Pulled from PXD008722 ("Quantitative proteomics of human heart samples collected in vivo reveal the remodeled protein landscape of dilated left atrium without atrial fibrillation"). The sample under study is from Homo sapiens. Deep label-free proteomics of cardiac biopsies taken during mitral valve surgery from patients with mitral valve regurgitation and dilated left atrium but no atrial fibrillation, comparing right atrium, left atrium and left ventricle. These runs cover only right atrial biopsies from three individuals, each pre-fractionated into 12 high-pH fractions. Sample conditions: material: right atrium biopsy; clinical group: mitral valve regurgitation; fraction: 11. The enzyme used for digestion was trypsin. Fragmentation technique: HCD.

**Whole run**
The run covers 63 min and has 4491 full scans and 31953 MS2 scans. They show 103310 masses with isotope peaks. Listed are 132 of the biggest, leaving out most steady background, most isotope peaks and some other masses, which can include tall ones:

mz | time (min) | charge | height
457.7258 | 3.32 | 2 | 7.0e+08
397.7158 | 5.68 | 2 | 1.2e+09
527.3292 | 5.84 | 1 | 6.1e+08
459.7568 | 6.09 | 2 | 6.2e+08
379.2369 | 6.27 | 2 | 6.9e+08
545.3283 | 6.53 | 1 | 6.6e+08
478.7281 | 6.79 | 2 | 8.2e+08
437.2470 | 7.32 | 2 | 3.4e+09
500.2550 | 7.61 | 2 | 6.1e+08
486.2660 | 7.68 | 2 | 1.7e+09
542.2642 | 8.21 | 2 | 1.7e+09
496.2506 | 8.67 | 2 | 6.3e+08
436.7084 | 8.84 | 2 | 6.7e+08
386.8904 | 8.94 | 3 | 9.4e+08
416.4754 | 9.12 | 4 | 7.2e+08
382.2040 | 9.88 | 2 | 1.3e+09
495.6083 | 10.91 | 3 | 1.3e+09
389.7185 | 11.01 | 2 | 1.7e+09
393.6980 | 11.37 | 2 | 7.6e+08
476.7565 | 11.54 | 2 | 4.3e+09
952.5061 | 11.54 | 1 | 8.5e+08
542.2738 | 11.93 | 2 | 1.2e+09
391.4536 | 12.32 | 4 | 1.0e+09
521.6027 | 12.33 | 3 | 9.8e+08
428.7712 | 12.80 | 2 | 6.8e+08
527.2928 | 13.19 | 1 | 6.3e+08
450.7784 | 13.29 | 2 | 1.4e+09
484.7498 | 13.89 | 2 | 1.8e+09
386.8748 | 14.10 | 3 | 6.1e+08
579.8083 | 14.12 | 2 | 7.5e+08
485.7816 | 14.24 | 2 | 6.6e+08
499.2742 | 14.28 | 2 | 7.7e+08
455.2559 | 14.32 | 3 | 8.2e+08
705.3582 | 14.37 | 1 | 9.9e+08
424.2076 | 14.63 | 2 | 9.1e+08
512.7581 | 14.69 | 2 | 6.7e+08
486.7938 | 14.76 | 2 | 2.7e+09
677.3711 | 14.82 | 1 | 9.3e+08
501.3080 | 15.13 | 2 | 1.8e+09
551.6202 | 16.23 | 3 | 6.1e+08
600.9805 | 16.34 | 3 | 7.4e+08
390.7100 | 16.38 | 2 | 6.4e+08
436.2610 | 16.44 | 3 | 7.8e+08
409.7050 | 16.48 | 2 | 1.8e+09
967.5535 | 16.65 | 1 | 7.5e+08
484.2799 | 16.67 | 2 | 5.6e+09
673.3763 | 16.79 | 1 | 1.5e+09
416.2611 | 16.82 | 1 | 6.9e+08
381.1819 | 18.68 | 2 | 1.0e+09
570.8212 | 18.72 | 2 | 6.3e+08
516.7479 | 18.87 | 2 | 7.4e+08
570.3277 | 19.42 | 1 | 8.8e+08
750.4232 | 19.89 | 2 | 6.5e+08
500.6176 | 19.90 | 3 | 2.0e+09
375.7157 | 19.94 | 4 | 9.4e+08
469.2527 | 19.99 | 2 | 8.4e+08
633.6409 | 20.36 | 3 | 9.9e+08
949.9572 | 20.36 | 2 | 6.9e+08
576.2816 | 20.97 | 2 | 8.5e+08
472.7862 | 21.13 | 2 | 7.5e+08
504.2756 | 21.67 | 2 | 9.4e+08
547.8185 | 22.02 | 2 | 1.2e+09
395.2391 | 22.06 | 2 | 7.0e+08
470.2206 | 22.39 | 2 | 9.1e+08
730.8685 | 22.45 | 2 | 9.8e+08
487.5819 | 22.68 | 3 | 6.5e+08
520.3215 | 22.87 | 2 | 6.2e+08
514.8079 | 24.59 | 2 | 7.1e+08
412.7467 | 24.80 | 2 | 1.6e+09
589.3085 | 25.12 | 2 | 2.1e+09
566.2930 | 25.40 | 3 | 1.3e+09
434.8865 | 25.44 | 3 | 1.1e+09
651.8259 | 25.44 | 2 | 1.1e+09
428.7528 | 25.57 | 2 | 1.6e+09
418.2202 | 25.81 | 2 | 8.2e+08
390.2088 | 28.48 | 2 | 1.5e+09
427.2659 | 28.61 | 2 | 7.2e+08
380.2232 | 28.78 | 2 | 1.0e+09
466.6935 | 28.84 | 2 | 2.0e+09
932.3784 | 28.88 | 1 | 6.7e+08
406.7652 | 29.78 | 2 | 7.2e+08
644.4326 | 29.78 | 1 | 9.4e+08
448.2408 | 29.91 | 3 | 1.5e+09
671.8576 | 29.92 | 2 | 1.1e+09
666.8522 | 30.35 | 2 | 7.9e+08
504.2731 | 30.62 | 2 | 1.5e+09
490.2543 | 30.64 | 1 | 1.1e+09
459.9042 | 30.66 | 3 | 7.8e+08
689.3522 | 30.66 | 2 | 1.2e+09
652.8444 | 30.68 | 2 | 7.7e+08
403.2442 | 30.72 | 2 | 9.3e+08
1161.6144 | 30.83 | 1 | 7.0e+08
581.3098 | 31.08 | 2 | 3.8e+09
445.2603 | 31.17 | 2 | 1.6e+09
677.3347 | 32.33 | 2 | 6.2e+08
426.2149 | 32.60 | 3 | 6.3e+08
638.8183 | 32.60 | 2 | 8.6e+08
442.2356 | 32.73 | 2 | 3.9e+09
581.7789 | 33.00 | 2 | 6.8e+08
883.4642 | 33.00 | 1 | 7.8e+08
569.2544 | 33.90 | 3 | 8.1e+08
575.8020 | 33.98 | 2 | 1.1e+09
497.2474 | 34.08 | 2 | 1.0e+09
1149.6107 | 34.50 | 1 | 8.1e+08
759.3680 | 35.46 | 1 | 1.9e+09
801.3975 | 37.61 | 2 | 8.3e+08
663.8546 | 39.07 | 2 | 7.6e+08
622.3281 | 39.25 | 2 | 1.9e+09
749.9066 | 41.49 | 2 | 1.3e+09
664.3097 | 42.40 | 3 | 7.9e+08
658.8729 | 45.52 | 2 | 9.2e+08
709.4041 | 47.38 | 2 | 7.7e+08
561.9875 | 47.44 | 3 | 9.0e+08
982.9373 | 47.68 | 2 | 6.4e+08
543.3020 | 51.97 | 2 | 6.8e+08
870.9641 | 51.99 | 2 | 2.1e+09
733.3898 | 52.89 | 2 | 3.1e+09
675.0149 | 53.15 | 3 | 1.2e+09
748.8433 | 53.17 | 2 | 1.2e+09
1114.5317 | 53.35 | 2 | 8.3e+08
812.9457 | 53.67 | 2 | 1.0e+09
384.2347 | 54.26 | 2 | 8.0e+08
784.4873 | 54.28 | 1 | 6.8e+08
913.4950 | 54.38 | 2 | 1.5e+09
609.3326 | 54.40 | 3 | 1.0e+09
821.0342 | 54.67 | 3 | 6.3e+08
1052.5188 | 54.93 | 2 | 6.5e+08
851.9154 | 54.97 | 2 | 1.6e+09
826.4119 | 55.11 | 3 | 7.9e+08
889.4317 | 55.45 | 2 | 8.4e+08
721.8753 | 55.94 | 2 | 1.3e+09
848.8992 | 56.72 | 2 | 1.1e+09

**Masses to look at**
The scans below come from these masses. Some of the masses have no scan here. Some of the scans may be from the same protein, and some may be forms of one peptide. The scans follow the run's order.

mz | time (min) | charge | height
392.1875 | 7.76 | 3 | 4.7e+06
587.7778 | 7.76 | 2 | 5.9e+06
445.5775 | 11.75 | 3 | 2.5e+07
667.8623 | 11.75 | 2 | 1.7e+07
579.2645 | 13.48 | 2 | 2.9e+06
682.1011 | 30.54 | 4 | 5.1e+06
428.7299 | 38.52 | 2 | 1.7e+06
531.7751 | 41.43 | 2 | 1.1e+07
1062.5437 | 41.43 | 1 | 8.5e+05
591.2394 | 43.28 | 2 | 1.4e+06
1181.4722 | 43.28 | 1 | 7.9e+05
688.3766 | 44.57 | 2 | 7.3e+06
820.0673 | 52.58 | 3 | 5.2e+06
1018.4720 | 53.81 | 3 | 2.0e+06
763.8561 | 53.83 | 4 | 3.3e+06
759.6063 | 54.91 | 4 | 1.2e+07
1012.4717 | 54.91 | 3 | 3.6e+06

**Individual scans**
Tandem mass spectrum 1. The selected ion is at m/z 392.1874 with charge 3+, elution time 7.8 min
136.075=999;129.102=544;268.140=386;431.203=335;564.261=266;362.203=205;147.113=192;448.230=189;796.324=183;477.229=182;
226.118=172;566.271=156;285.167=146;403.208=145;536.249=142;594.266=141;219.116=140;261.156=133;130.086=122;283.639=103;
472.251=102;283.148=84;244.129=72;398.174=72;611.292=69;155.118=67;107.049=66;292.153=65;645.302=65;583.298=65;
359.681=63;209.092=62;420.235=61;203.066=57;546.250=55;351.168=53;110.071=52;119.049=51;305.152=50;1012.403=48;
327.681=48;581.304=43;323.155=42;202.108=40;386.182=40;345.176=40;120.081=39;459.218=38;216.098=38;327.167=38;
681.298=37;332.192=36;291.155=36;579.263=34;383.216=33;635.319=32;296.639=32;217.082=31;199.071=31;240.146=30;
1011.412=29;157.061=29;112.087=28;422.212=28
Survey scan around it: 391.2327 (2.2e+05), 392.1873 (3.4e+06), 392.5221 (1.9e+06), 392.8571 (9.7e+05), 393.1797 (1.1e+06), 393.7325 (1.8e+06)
Ranked matches:
- QRYYSDTNK (prob. 0.99)
Source protein: Electron transfer flavoprotein regulatory factor 1 (ETFRF1, Q6IPR1)
Peak labels: 112.087 is immonium R-NH3 | 129.102 is y1-H2O | 130.086 is y1-NH3 | 136.075 is immonium Y | 147.113 is y1 | 199.071 is int(DT-H2O) | 203.066 is int(SD) | 216.098 is int(TN) | 217.082 is int(DT) | 244.129 is y2-NH3 | 261.156 is y2 | 268.140 is b2-NH3 | 285.167 is b2 | 345.176 is y3-NH3 | 362.203 is y3 | 386.182 is prec-H2O^3+ | 398.174 is b6-H2O^2+ | 420.235 is a3 | 431.203 is b3-NH3 | 448.230 is b3 | 459.218 is y4-H2O | 477.229 is y4 | 546.250 is y5-H2O | 564.261 is y5 | 583.298 is a4 | 594.266 is b4-NH3 | 611.292 is b4 | 681.298 is b5-NH3 | 796.324 is b6-NH3 | 1011.412 is b8-NH3

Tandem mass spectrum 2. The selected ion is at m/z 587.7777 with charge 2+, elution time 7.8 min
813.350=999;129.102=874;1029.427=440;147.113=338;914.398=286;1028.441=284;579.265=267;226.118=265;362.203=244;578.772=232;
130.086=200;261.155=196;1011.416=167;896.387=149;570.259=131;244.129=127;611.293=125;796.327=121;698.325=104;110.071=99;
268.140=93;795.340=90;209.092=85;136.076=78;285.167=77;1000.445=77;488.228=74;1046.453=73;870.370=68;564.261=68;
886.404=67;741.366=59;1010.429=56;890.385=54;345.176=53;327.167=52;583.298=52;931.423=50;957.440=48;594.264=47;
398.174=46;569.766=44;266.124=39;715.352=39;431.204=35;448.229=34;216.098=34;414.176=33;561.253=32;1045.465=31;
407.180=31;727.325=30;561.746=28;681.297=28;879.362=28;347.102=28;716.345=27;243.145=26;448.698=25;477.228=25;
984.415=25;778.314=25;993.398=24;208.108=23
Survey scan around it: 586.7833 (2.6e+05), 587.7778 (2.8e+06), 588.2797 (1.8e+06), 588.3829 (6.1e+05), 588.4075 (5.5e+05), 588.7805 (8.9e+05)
The same neutral mass as scan 1, at another charge and at about the same time. The peaks in common include that scan's b2, b3, b4, y1, y2, y3, y4 and y5.
Ranked matches:
- QRYYSDTNK (prob. 0.99)
Source protein: Electron transfer flavoprotein regulatory factor 1 (ETFRF1, Q6IPR1)
Peak labels: 129.102 is y1-H2O | 130.086 is y1-NH3 | 136.076 is immonium Y | 147.113 is y1 | 216.098 is int(TN) | 243.145 is y2-H2O | 244.129 is y2-NH3 | 261.155 is y2 | 268.140 is b2-NH3 | 285.167 is b2 | 345.176 is y3-NH3 | 362.203 is y3 | 398.174 is b6-H2O^2+ | 407.180 is b6^2+ | 431.204 is b3-NH3 | 448.229 is b3 | 448.698 is b7-H2O^2+ | 477.228 is y4 | 564.261 is y5 | 578.772 is prec-H2O^2+ | 579.265 is prec-NH3^2+ | 583.298 is a4 | 594.264 is b4-NH3 | 611.293 is b4 | 681.297 is b5-NH3 | 698.325 is b5 | 727.325 is y6 | 795.340 is b6-H2O | 796.327 is b6-NH3 | 813.350 is b6 | 886.404 is a7 | 890.385 is y7 | 896.387 is b7-H2O | 914.398 is b7 | 1000.445 is a8 | 1010.429 is b8-H2O | 1011.416 is b8-NH3 | 1028.441 is b8

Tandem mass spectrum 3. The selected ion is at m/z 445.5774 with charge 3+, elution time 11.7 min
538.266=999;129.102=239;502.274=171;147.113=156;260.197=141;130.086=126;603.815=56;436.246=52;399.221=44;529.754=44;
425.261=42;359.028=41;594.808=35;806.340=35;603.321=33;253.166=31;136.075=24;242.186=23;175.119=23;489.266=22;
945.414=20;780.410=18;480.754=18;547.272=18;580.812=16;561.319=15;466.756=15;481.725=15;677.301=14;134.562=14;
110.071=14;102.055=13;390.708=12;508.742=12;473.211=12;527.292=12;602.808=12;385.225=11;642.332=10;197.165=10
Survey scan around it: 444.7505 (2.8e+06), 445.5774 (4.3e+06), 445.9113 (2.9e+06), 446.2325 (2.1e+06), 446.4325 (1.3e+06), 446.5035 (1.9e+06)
Ranked matches:
- IREQNRYDLK (prob. 0.99)
Source protein: Gamma-adducin (ADD3, Q9UEY8)
Peak labels: 102.055 is immonium E | 129.102 is y1-H2O | 130.086 is y1-NH3 | 136.075 is immonium Y | 147.113 is y1 | 242.186 is y2-H2O | 253.166 is b2-NH3 | 260.197 is y2 | 390.708 is b6-NH3^2+ | 399.221 is b6^2+ | 480.754 is b7^2+ | 527.292 is b4 | 529.754 is b8-NH3^2+ | 538.266 is b8^2+ | 594.808 is b9^2+ | 602.808 is y9-NH3^2+ | 780.410 is b6-NH3

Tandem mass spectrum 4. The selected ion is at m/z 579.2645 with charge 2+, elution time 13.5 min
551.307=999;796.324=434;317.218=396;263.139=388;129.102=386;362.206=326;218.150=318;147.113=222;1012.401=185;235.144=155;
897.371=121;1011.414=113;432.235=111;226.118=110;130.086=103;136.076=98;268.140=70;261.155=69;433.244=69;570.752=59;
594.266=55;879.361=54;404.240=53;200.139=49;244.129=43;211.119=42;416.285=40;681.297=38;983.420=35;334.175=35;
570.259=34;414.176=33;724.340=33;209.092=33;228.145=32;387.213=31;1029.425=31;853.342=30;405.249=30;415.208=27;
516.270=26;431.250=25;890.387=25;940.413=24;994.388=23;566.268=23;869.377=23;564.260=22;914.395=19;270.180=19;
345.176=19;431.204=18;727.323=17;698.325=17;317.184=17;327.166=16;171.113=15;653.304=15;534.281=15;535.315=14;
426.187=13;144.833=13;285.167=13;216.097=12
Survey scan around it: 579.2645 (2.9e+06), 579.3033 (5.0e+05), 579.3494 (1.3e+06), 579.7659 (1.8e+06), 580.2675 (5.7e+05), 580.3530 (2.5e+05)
Compared with scan 1, the neutral mass is about 17.03 Da lighter. Recurring here: scan 1's y1, y2, y3 and y5. Moved by the same mass: scan 1's b2 to 268.140, b3 to 431.204, b4 to 594.266.
Ranked matches:
- (-17.03)-QRYYSDTNK (prob. 0.99)
Source protein: Electron transfer flavoprotein regulatory factor 1 (ETFRF1, Q6IPR1)
Peak labels: 129.102 is y1-H2O | 130.086 is y1-NH3 | 136.076 is immonium Y | 147.113 is y1 | 244.129 is y2-NH3 | 261.155 is y2 | 268.140 is b2 | 345.176 is y3-NH3 | 362.206 is y3 | 414.176 is b3-NH3 | 431.204 is b3 | 564.260 is y5 | 566.268 is a4 | 570.259 is prec-H2O^2+ | 570.752 is prec-NH3^2+ | 594.266 is b4 | 653.304 is a5 | 681.297 is b5 | 727.323 is y6 | 796.324 is b6 | 869.377 is a7 | 879.361 is b7-H2O | 890.387 is y7 | 897.371 is b7 | 983.420 is a8 | 994.388 is b8-NH3 | 1011.414 is b8

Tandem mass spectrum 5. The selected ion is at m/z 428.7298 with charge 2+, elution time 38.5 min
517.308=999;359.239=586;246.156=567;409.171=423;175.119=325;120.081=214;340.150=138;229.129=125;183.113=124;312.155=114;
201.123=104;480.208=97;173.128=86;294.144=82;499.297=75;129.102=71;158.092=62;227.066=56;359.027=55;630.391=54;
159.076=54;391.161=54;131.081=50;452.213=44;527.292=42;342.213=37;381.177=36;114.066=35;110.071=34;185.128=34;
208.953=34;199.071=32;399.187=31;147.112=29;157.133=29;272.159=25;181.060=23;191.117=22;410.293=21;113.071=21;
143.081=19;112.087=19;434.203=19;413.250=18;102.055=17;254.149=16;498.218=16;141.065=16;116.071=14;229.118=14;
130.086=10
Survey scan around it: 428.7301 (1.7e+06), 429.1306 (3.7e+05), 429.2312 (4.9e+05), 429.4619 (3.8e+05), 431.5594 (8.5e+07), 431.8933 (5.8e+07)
Ranked matches:
- (-17.03)-QDLSAIAR (prob. 0.99)
Source protein: COP9 signalosome complex subunit 7a (COPS7A, Q9UBW8)
Peak labels: 112.087 is immonium R-NH3 | 131.081 is int(SA-CO) | 141.065 is int(SA-H2O) | 157.133 is int(AI-CO) | 158.092 is y1-NH3 | 159.076 is int(SA) | 173.128 is int(LS-CO) | 175.119 is y1 | 183.113 is int(LS-H2O) | 185.128 is int(AI) | 199.071 is a2 | 201.123 is int(LS) | 227.066 is b2 | 229.118 is int(DL) | 229.129 is y2-NH3 | 246.156 is y2 | 254.149 is int(LSA-H2O) | 272.159 is int(LSA) | 312.155 is a3 | 340.150 is b3 | 342.213 is y3-NH3 | 359.239 is y3 | 409.171 is b4-H2O | 413.250 is y4-NH3 | 480.208 is b5-H2O | 498.218 is b5 | 499.297 is y5-H2O | 517.308 is y5 | 630.391 is y6

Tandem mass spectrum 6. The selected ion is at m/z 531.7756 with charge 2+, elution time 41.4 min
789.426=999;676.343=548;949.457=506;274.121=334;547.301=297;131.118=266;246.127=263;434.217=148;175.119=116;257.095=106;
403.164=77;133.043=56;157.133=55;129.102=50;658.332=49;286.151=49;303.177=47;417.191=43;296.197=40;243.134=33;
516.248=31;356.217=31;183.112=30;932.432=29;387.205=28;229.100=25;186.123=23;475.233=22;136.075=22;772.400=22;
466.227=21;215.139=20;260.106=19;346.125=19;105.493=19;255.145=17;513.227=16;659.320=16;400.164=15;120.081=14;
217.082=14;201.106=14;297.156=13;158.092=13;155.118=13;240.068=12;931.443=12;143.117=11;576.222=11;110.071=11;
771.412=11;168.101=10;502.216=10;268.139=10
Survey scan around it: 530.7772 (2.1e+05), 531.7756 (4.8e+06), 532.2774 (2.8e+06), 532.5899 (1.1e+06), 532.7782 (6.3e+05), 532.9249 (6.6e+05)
Ranked matches:
- IC(+57.02)LEIMQR (prob. 0.99)
Source protein: Vigilin (HDLBP, Q00341)
Peak labels: 133.043 is immonium C(cam) | 158.092 is y1-NH3 | 175.119 is y1 | 215.139 is int(LE-CO) | 243.134 is int(LE) | 246.127 is a2 | 260.106 is int(MQ) | 274.121 is b2 | 286.151 is y2-NH3 | 303.177 is y2 | 356.217 is int(LEI) | 387.205 is b3 | 403.164 is int(C(+57.02)LE) | 417.191 is y3-NH3 | 434.217 is y3 | 466.227 is y7-H2O^2+ | 475.233 is y7^2+ | 516.248 is b4 | 547.301 is y4 | 658.332 is y5-H2O | 659.320 is y5-NH3 | 676.343 is y5 | 771.412 is y6-H2O | 772.400 is y6-NH3 | 789.426 is y6 | 931.443 is y7-H2O | 932.432 is y7-NH3 | 949.457 is y7

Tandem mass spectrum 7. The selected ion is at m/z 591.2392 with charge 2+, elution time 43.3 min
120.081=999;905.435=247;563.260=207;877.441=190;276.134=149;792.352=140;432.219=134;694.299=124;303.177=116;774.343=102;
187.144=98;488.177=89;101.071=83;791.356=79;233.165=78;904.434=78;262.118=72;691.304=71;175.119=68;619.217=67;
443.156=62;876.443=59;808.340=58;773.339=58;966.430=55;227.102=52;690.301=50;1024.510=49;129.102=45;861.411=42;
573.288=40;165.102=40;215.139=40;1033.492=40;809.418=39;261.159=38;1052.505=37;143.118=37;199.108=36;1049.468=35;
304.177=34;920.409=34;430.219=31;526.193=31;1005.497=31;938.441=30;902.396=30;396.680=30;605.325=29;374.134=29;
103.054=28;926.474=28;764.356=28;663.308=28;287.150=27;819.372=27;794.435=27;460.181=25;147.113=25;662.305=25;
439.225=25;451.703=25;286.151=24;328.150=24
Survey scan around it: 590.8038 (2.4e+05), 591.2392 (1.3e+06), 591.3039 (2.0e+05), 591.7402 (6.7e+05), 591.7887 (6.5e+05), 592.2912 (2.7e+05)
Ranked matches:
- (-17.03)-QDFNMMEQR (prob. 0.99)
Source protein: Gamma-adducin (ADD3, Q9UEY8)
Peak labels: 101.071 is immonium Q | 120.081 is immonium F | 175.119 is y1 | 262.118 is int(FN) | 286.151 is y2-NH3 | 303.177 is y2 | 374.134 is b3 | 432.219 is y3 | 460.181 is a4 | 488.177 is b4 | 563.260 is y4 | 619.217 is b5 | 694.299 is y5 | 808.340 is y6

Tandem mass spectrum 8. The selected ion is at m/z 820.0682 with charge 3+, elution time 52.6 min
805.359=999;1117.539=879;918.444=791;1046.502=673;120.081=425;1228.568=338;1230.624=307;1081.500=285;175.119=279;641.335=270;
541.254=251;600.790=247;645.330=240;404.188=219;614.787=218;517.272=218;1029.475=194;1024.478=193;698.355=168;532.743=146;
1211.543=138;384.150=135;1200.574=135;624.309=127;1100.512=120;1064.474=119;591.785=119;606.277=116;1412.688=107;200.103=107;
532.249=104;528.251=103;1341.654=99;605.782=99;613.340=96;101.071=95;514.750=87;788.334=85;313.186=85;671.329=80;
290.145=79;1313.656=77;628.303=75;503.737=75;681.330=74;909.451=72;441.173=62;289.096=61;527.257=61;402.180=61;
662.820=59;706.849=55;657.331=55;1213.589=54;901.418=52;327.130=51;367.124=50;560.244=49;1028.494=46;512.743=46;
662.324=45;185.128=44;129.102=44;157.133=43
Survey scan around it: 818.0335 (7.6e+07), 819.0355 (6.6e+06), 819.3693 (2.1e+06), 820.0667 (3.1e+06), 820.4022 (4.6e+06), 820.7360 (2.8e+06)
Ranked matches:
- QNREIGPNDGFLAQLC(+57.02)QLNDR (prob. 0.99)
Source protein: Dual specificity protein phosphatase 3 (DUSP3, P51452)
Peak labels: 101.071 is a1 | 120.081 is immonium F | 157.133 is int(LA-CO) | 175.119 is y1 | 185.128 is int(LA) | 200.103 is int(AQ) | 289.096 is int(C(+57.02)Q) | 290.145 is y2 | 313.186 is int(LAQ) | 327.130 is int(PND) | 384.150 is int(GPND) | 402.180 is int(QLC(+57.02)) | 404.188 is y3 | 503.737 is b9-H2O^2+ | 512.743 is b9^2+ | 514.750 is y8-H2O^2+ | 517.272 is y4 | 528.251 is b4 | 532.249 is b10-H2O^2+ | 532.743 is b10-NH3^2+ | 541.254 is b10^2+ | 605.782 is b11-H2O^2+ | 606.277 is b11-NH3^2+ | 613.340 is a5 | 614.787 is b11^2+ | 624.309 is b5-NH3 | 628.303 is y5-NH3 | 641.335 is b5 | 645.330 is y5 | 662.324 is b12-H2O^2+ | 662.820 is b12-NH3^2+ | 671.329 is b12^2+ | 681.330 is b6-NH3 | 698.355 is b6 | 706.849 is b13^2+ | 788.334 is y6-NH3 | 805.359 is y6 | 901.418 is y7-NH3 | 909.451 is b8 | 918.444 is y7 | 1024.478 is b9 | 1028.494 is y8-H2O | 1029.475 is y8-NH3 | 1046.502 is y8 | 1064.474 is b10-NH3 | 1081.500 is b10 | 1100.512 is y9-NH3 | 1117.539 is y9 | 1200.574 is a11 | 1211.543 is b11-NH3 | 1213.589 is y10-NH3 | 1228.568 is b11 | 1230.624 is y10 | 1313.656 is a12 | 1341.654 is b12 | 1412.688 is b13

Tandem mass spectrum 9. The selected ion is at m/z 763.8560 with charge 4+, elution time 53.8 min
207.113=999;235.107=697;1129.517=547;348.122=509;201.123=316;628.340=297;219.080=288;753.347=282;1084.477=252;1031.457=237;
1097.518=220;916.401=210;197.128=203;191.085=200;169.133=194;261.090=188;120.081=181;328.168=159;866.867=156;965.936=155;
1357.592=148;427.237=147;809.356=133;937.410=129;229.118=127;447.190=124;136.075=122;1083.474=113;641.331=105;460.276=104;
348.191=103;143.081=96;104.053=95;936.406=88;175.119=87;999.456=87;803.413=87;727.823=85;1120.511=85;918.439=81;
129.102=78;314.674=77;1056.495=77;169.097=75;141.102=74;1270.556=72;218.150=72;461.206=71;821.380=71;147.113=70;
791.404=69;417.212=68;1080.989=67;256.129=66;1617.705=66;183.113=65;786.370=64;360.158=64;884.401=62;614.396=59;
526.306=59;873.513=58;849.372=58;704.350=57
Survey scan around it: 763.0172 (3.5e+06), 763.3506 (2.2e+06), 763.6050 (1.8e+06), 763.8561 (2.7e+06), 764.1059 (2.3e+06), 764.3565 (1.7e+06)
Ranked matches:
- SFISMEVPVMVVN(+0.98)GKDDM(+15.99)HDVEDELAK selected as M+1 (prob. 0.90)
Source protein: Gamma-adducin (ADD3, Q9UEY8)
Peak labels: 104.053 is immonium M | 120.081 is immonium F | 129.102 is y1-H2O | 147.113 is y1 | 169.133 is int(VP-CO) | 191.085 is int(SM-CO) | 197.128 is int(VP) | 201.123 is y2-NH3 | 207.113 is a2 | 218.150 is y2 | 219.080 is int(SM) | 229.118 is int(EV) | 235.107 is b2 | 261.090 is int(ME) | 328.168 is int(PVM) | 348.122 is int(SME) | 348.191 is b3 | 360.158 is int(MEV) | 417.212 is b4-H2O | 427.237 is int(VPVM) | 447.190 is int(SMEV) | 460.276 is y4 | 461.206 is int(ISME) | 526.306 is int(PVMVV) | 641.331 is int(PVMVVN(+0.98)) | 704.350 is y6 | 753.347 is y20^3+ | 786.370 is y21^3+ | 803.413 is y7 | 809.356 is y14^2+ | 866.867 is y15^2+ | 884.401 is y16-CH4SO^2+ | 916.401 is y16^2+ | 918.439 is y8 | 965.936 is y17^2+ | 999.456 is y18-CH4SO^2+ | 1031.457 is y18^2+ | 1080.989 is y19^2+ | 1097.518 is y20-CH4SO^2+ | 1120.511 is y20-H2O^2+ | 1129.517 is y20^2+ | 1617.705 is y14

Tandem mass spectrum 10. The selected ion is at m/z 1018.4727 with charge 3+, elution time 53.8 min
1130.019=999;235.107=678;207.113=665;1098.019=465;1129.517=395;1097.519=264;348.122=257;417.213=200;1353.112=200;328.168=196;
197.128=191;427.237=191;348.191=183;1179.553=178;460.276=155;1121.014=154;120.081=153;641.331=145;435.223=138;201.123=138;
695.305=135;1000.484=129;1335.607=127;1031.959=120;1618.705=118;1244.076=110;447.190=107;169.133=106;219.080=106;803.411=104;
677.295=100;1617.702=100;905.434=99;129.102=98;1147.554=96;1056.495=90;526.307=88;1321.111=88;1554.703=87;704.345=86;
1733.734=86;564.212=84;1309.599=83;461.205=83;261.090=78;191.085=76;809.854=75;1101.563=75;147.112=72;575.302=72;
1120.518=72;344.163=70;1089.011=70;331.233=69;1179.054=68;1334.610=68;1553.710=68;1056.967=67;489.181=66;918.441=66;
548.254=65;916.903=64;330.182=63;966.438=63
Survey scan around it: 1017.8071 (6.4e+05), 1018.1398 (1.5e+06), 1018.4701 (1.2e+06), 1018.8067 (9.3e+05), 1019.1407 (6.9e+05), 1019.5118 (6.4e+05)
Ranked matches:
- SFISMEVPVMVVN(+0.98)GKDDM(+15.99)HDVEDELAK selected as M+2 (prob. 0.90)
Source protein: Gamma-adducin (ADD3, Q9UEY8)
Peak labels: 120.081 is immonium F | 129.102 is y1-H2O | 147.112 is y1 | 169.133 is int(VP-CO) | 191.085 is int(SM-CO) | 197.128 is int(VP) | 201.123 is y2-NH3 | 207.113 is a2 | 219.080 is int(SM) | 235.107 is b2 | 261.090 is int(ME) | 328.168 is int(PVM) | 330.182 is b3-H2O | 331.233 is y3 | 344.163 is y6-NH3^2+ | 348.122 is int(SME) | 348.191 is b3 | 417.213 is b4-H2O | 427.237 is int(VPVM) | 435.223 is b4 | 447.190 is int(SMEV) | 460.276 is y4 | 461.205 is int(ISME) | 526.307 is int(PVMVV) | 548.254 is b5-H2O | 575.302 is y5 | 641.331 is int(PVMVVN(+0.98)) | 677.295 is b6-H2O | 695.305 is b6 | 704.345 is y6 | 803.411 is y7 | 918.441 is y8 | 1097.519 is y20-CH4SO^2+ | 1098.019 is y20-CH4SO^2+ isotope | 1120.518 is y20-H2O^2+ | 1121.014 is y20-NH3^2+ | 1129.517 is y20^2+ | 1130.019 is y20^2+ isotope | 1179.054 is y21^2+ | 1179.553 is y21^2+ isotope | 1553.710 is y14-CH4SO | 1554.703 is y14-CH4SO isotope | 1617.702 is y14 | 1618.705 is y14 isotope

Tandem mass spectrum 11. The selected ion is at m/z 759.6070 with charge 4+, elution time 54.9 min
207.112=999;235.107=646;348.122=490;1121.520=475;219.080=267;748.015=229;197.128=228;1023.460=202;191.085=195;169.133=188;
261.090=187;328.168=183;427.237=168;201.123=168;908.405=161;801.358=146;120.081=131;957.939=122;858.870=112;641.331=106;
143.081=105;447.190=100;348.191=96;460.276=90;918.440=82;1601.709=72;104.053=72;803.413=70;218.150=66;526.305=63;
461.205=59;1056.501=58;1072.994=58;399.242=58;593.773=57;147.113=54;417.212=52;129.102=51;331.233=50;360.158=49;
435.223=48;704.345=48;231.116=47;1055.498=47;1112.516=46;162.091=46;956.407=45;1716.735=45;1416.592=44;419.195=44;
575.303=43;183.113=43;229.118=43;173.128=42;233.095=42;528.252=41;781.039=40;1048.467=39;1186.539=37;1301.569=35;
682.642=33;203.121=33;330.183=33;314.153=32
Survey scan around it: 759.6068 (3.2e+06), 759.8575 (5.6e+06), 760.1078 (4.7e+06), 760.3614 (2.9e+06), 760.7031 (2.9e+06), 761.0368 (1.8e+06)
Ranked matches:
- SFISMEVPVMVVN(+0.98)GKDDMHDVEDELAK (prob. 0.99)
Source protein: Gamma-adducin (ADD3, Q9UEY8)
Peak labels: 104.053 is immonium M | 120.081 is immonium F | 129.102 is y1-H2O | 147.113 is y1 | 169.133 is int(VP-CO) | 191.085 is int(SM-CO) | 197.128 is int(VP) | 201.123 is y2-NH3 | 203.121 is int(VM-CO) | 207.112 is a2 | 218.150 is y2 | 219.080 is int(SM) | 229.118 is int(EV) | 231.116 is int(VM) | 233.095 is int(ME-CO) | 235.107 is b2 | 261.090 is int(ME) | 328.168 is int(PVM) | 330.183 is b3-H2O | 331.233 is y3 | 348.122 is int(SME) | 348.191 is b3 | 360.158 is int(MEV) | 417.212 is b4-H2O | 427.237 is int(VPVM) | 435.223 is b4 | 447.190 is int(SMEV) | 460.276 is y4 | 461.205 is int(ISME) | 526.305 is int(PVMVV) | 528.252 is y9^2+ | 575.303 is y5 | 593.773 is y10^2+ | 641.331 is int(PVMVVN(+0.98)) | 682.642 is y18^3+ | 704.345 is y6 | 748.015 is y20^3+ | 781.039 is y21^3+ | 801.358 is y14^2+ | 803.413 is y7 | 858.870 is y15^2+ | 908.405 is y16^2+ | 918.440 is y8 | 957.939 is y17^2+ | 1023.460 is y18^2+ | 1055.498 is y9 | 1056.501 is y9 isotope | 1072.994 is y19^2+ | 1112.516 is y20-H2O^2+ | 1186.539 is y10 | 1301.569 is y11 | 1416.592 is y12 | 1601.709 is y14 | 1716.735 is y15

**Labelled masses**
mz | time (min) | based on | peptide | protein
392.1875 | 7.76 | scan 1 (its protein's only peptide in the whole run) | QRYYSDTNK | ETFRF1 (rests on one peptide)
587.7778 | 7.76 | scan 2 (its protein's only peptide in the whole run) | QRYYSDTNK | ETFRF1 (rests on one peptide)
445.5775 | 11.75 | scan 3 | IREQNRYDLK | ADD3
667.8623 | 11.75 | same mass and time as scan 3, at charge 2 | IREQNRYDLK | ADD3
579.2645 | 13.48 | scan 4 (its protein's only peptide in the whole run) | (-17.03)-QRYYSDTNK | ETFRF1 (rests on one peptide)
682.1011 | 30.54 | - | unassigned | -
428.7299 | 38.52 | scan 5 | (-17.03)-QDLSAIAR | COPS7A
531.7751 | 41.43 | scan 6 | IC(+57.02)LEIMQR | HDLBP
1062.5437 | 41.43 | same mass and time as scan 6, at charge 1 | IC(+57.02)LEIMQR | HDLBP
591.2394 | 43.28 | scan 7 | (-17.03)-QDFNMMEQR | ADD3
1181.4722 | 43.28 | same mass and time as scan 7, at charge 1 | (-17.03)-QDFNMMEQR | ADD3
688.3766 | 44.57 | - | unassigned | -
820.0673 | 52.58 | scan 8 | QNREIGPNDGFLAQLC(+57.02)QLNDR | DUSP3
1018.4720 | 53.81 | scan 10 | SFISMEVPVMVVN(+0.98)GKDDM(+15.99)HDVEDELAK selected as M+2 | ADD3
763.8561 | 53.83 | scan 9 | SFISMEVPVMVVN(+0.98)GKDDM(+15.99)HDVEDELAK selected as M+1 | ADD3
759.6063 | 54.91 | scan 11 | SFISMEVPVMVVN(+0.98)GKDDMHDVEDELAK | ADD3
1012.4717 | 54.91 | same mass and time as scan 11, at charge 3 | SFISMEVPVMVVN(+0.98)GKDDMHDVEDELAK | ADD3

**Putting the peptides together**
- Scans 3, 7, 9, 10 and 11: 3 peptides of Gamma-adducin (ADD3, Q9UEY8). These scans cover residues 47-55, 508-517 and 618-644 of its 706 residues.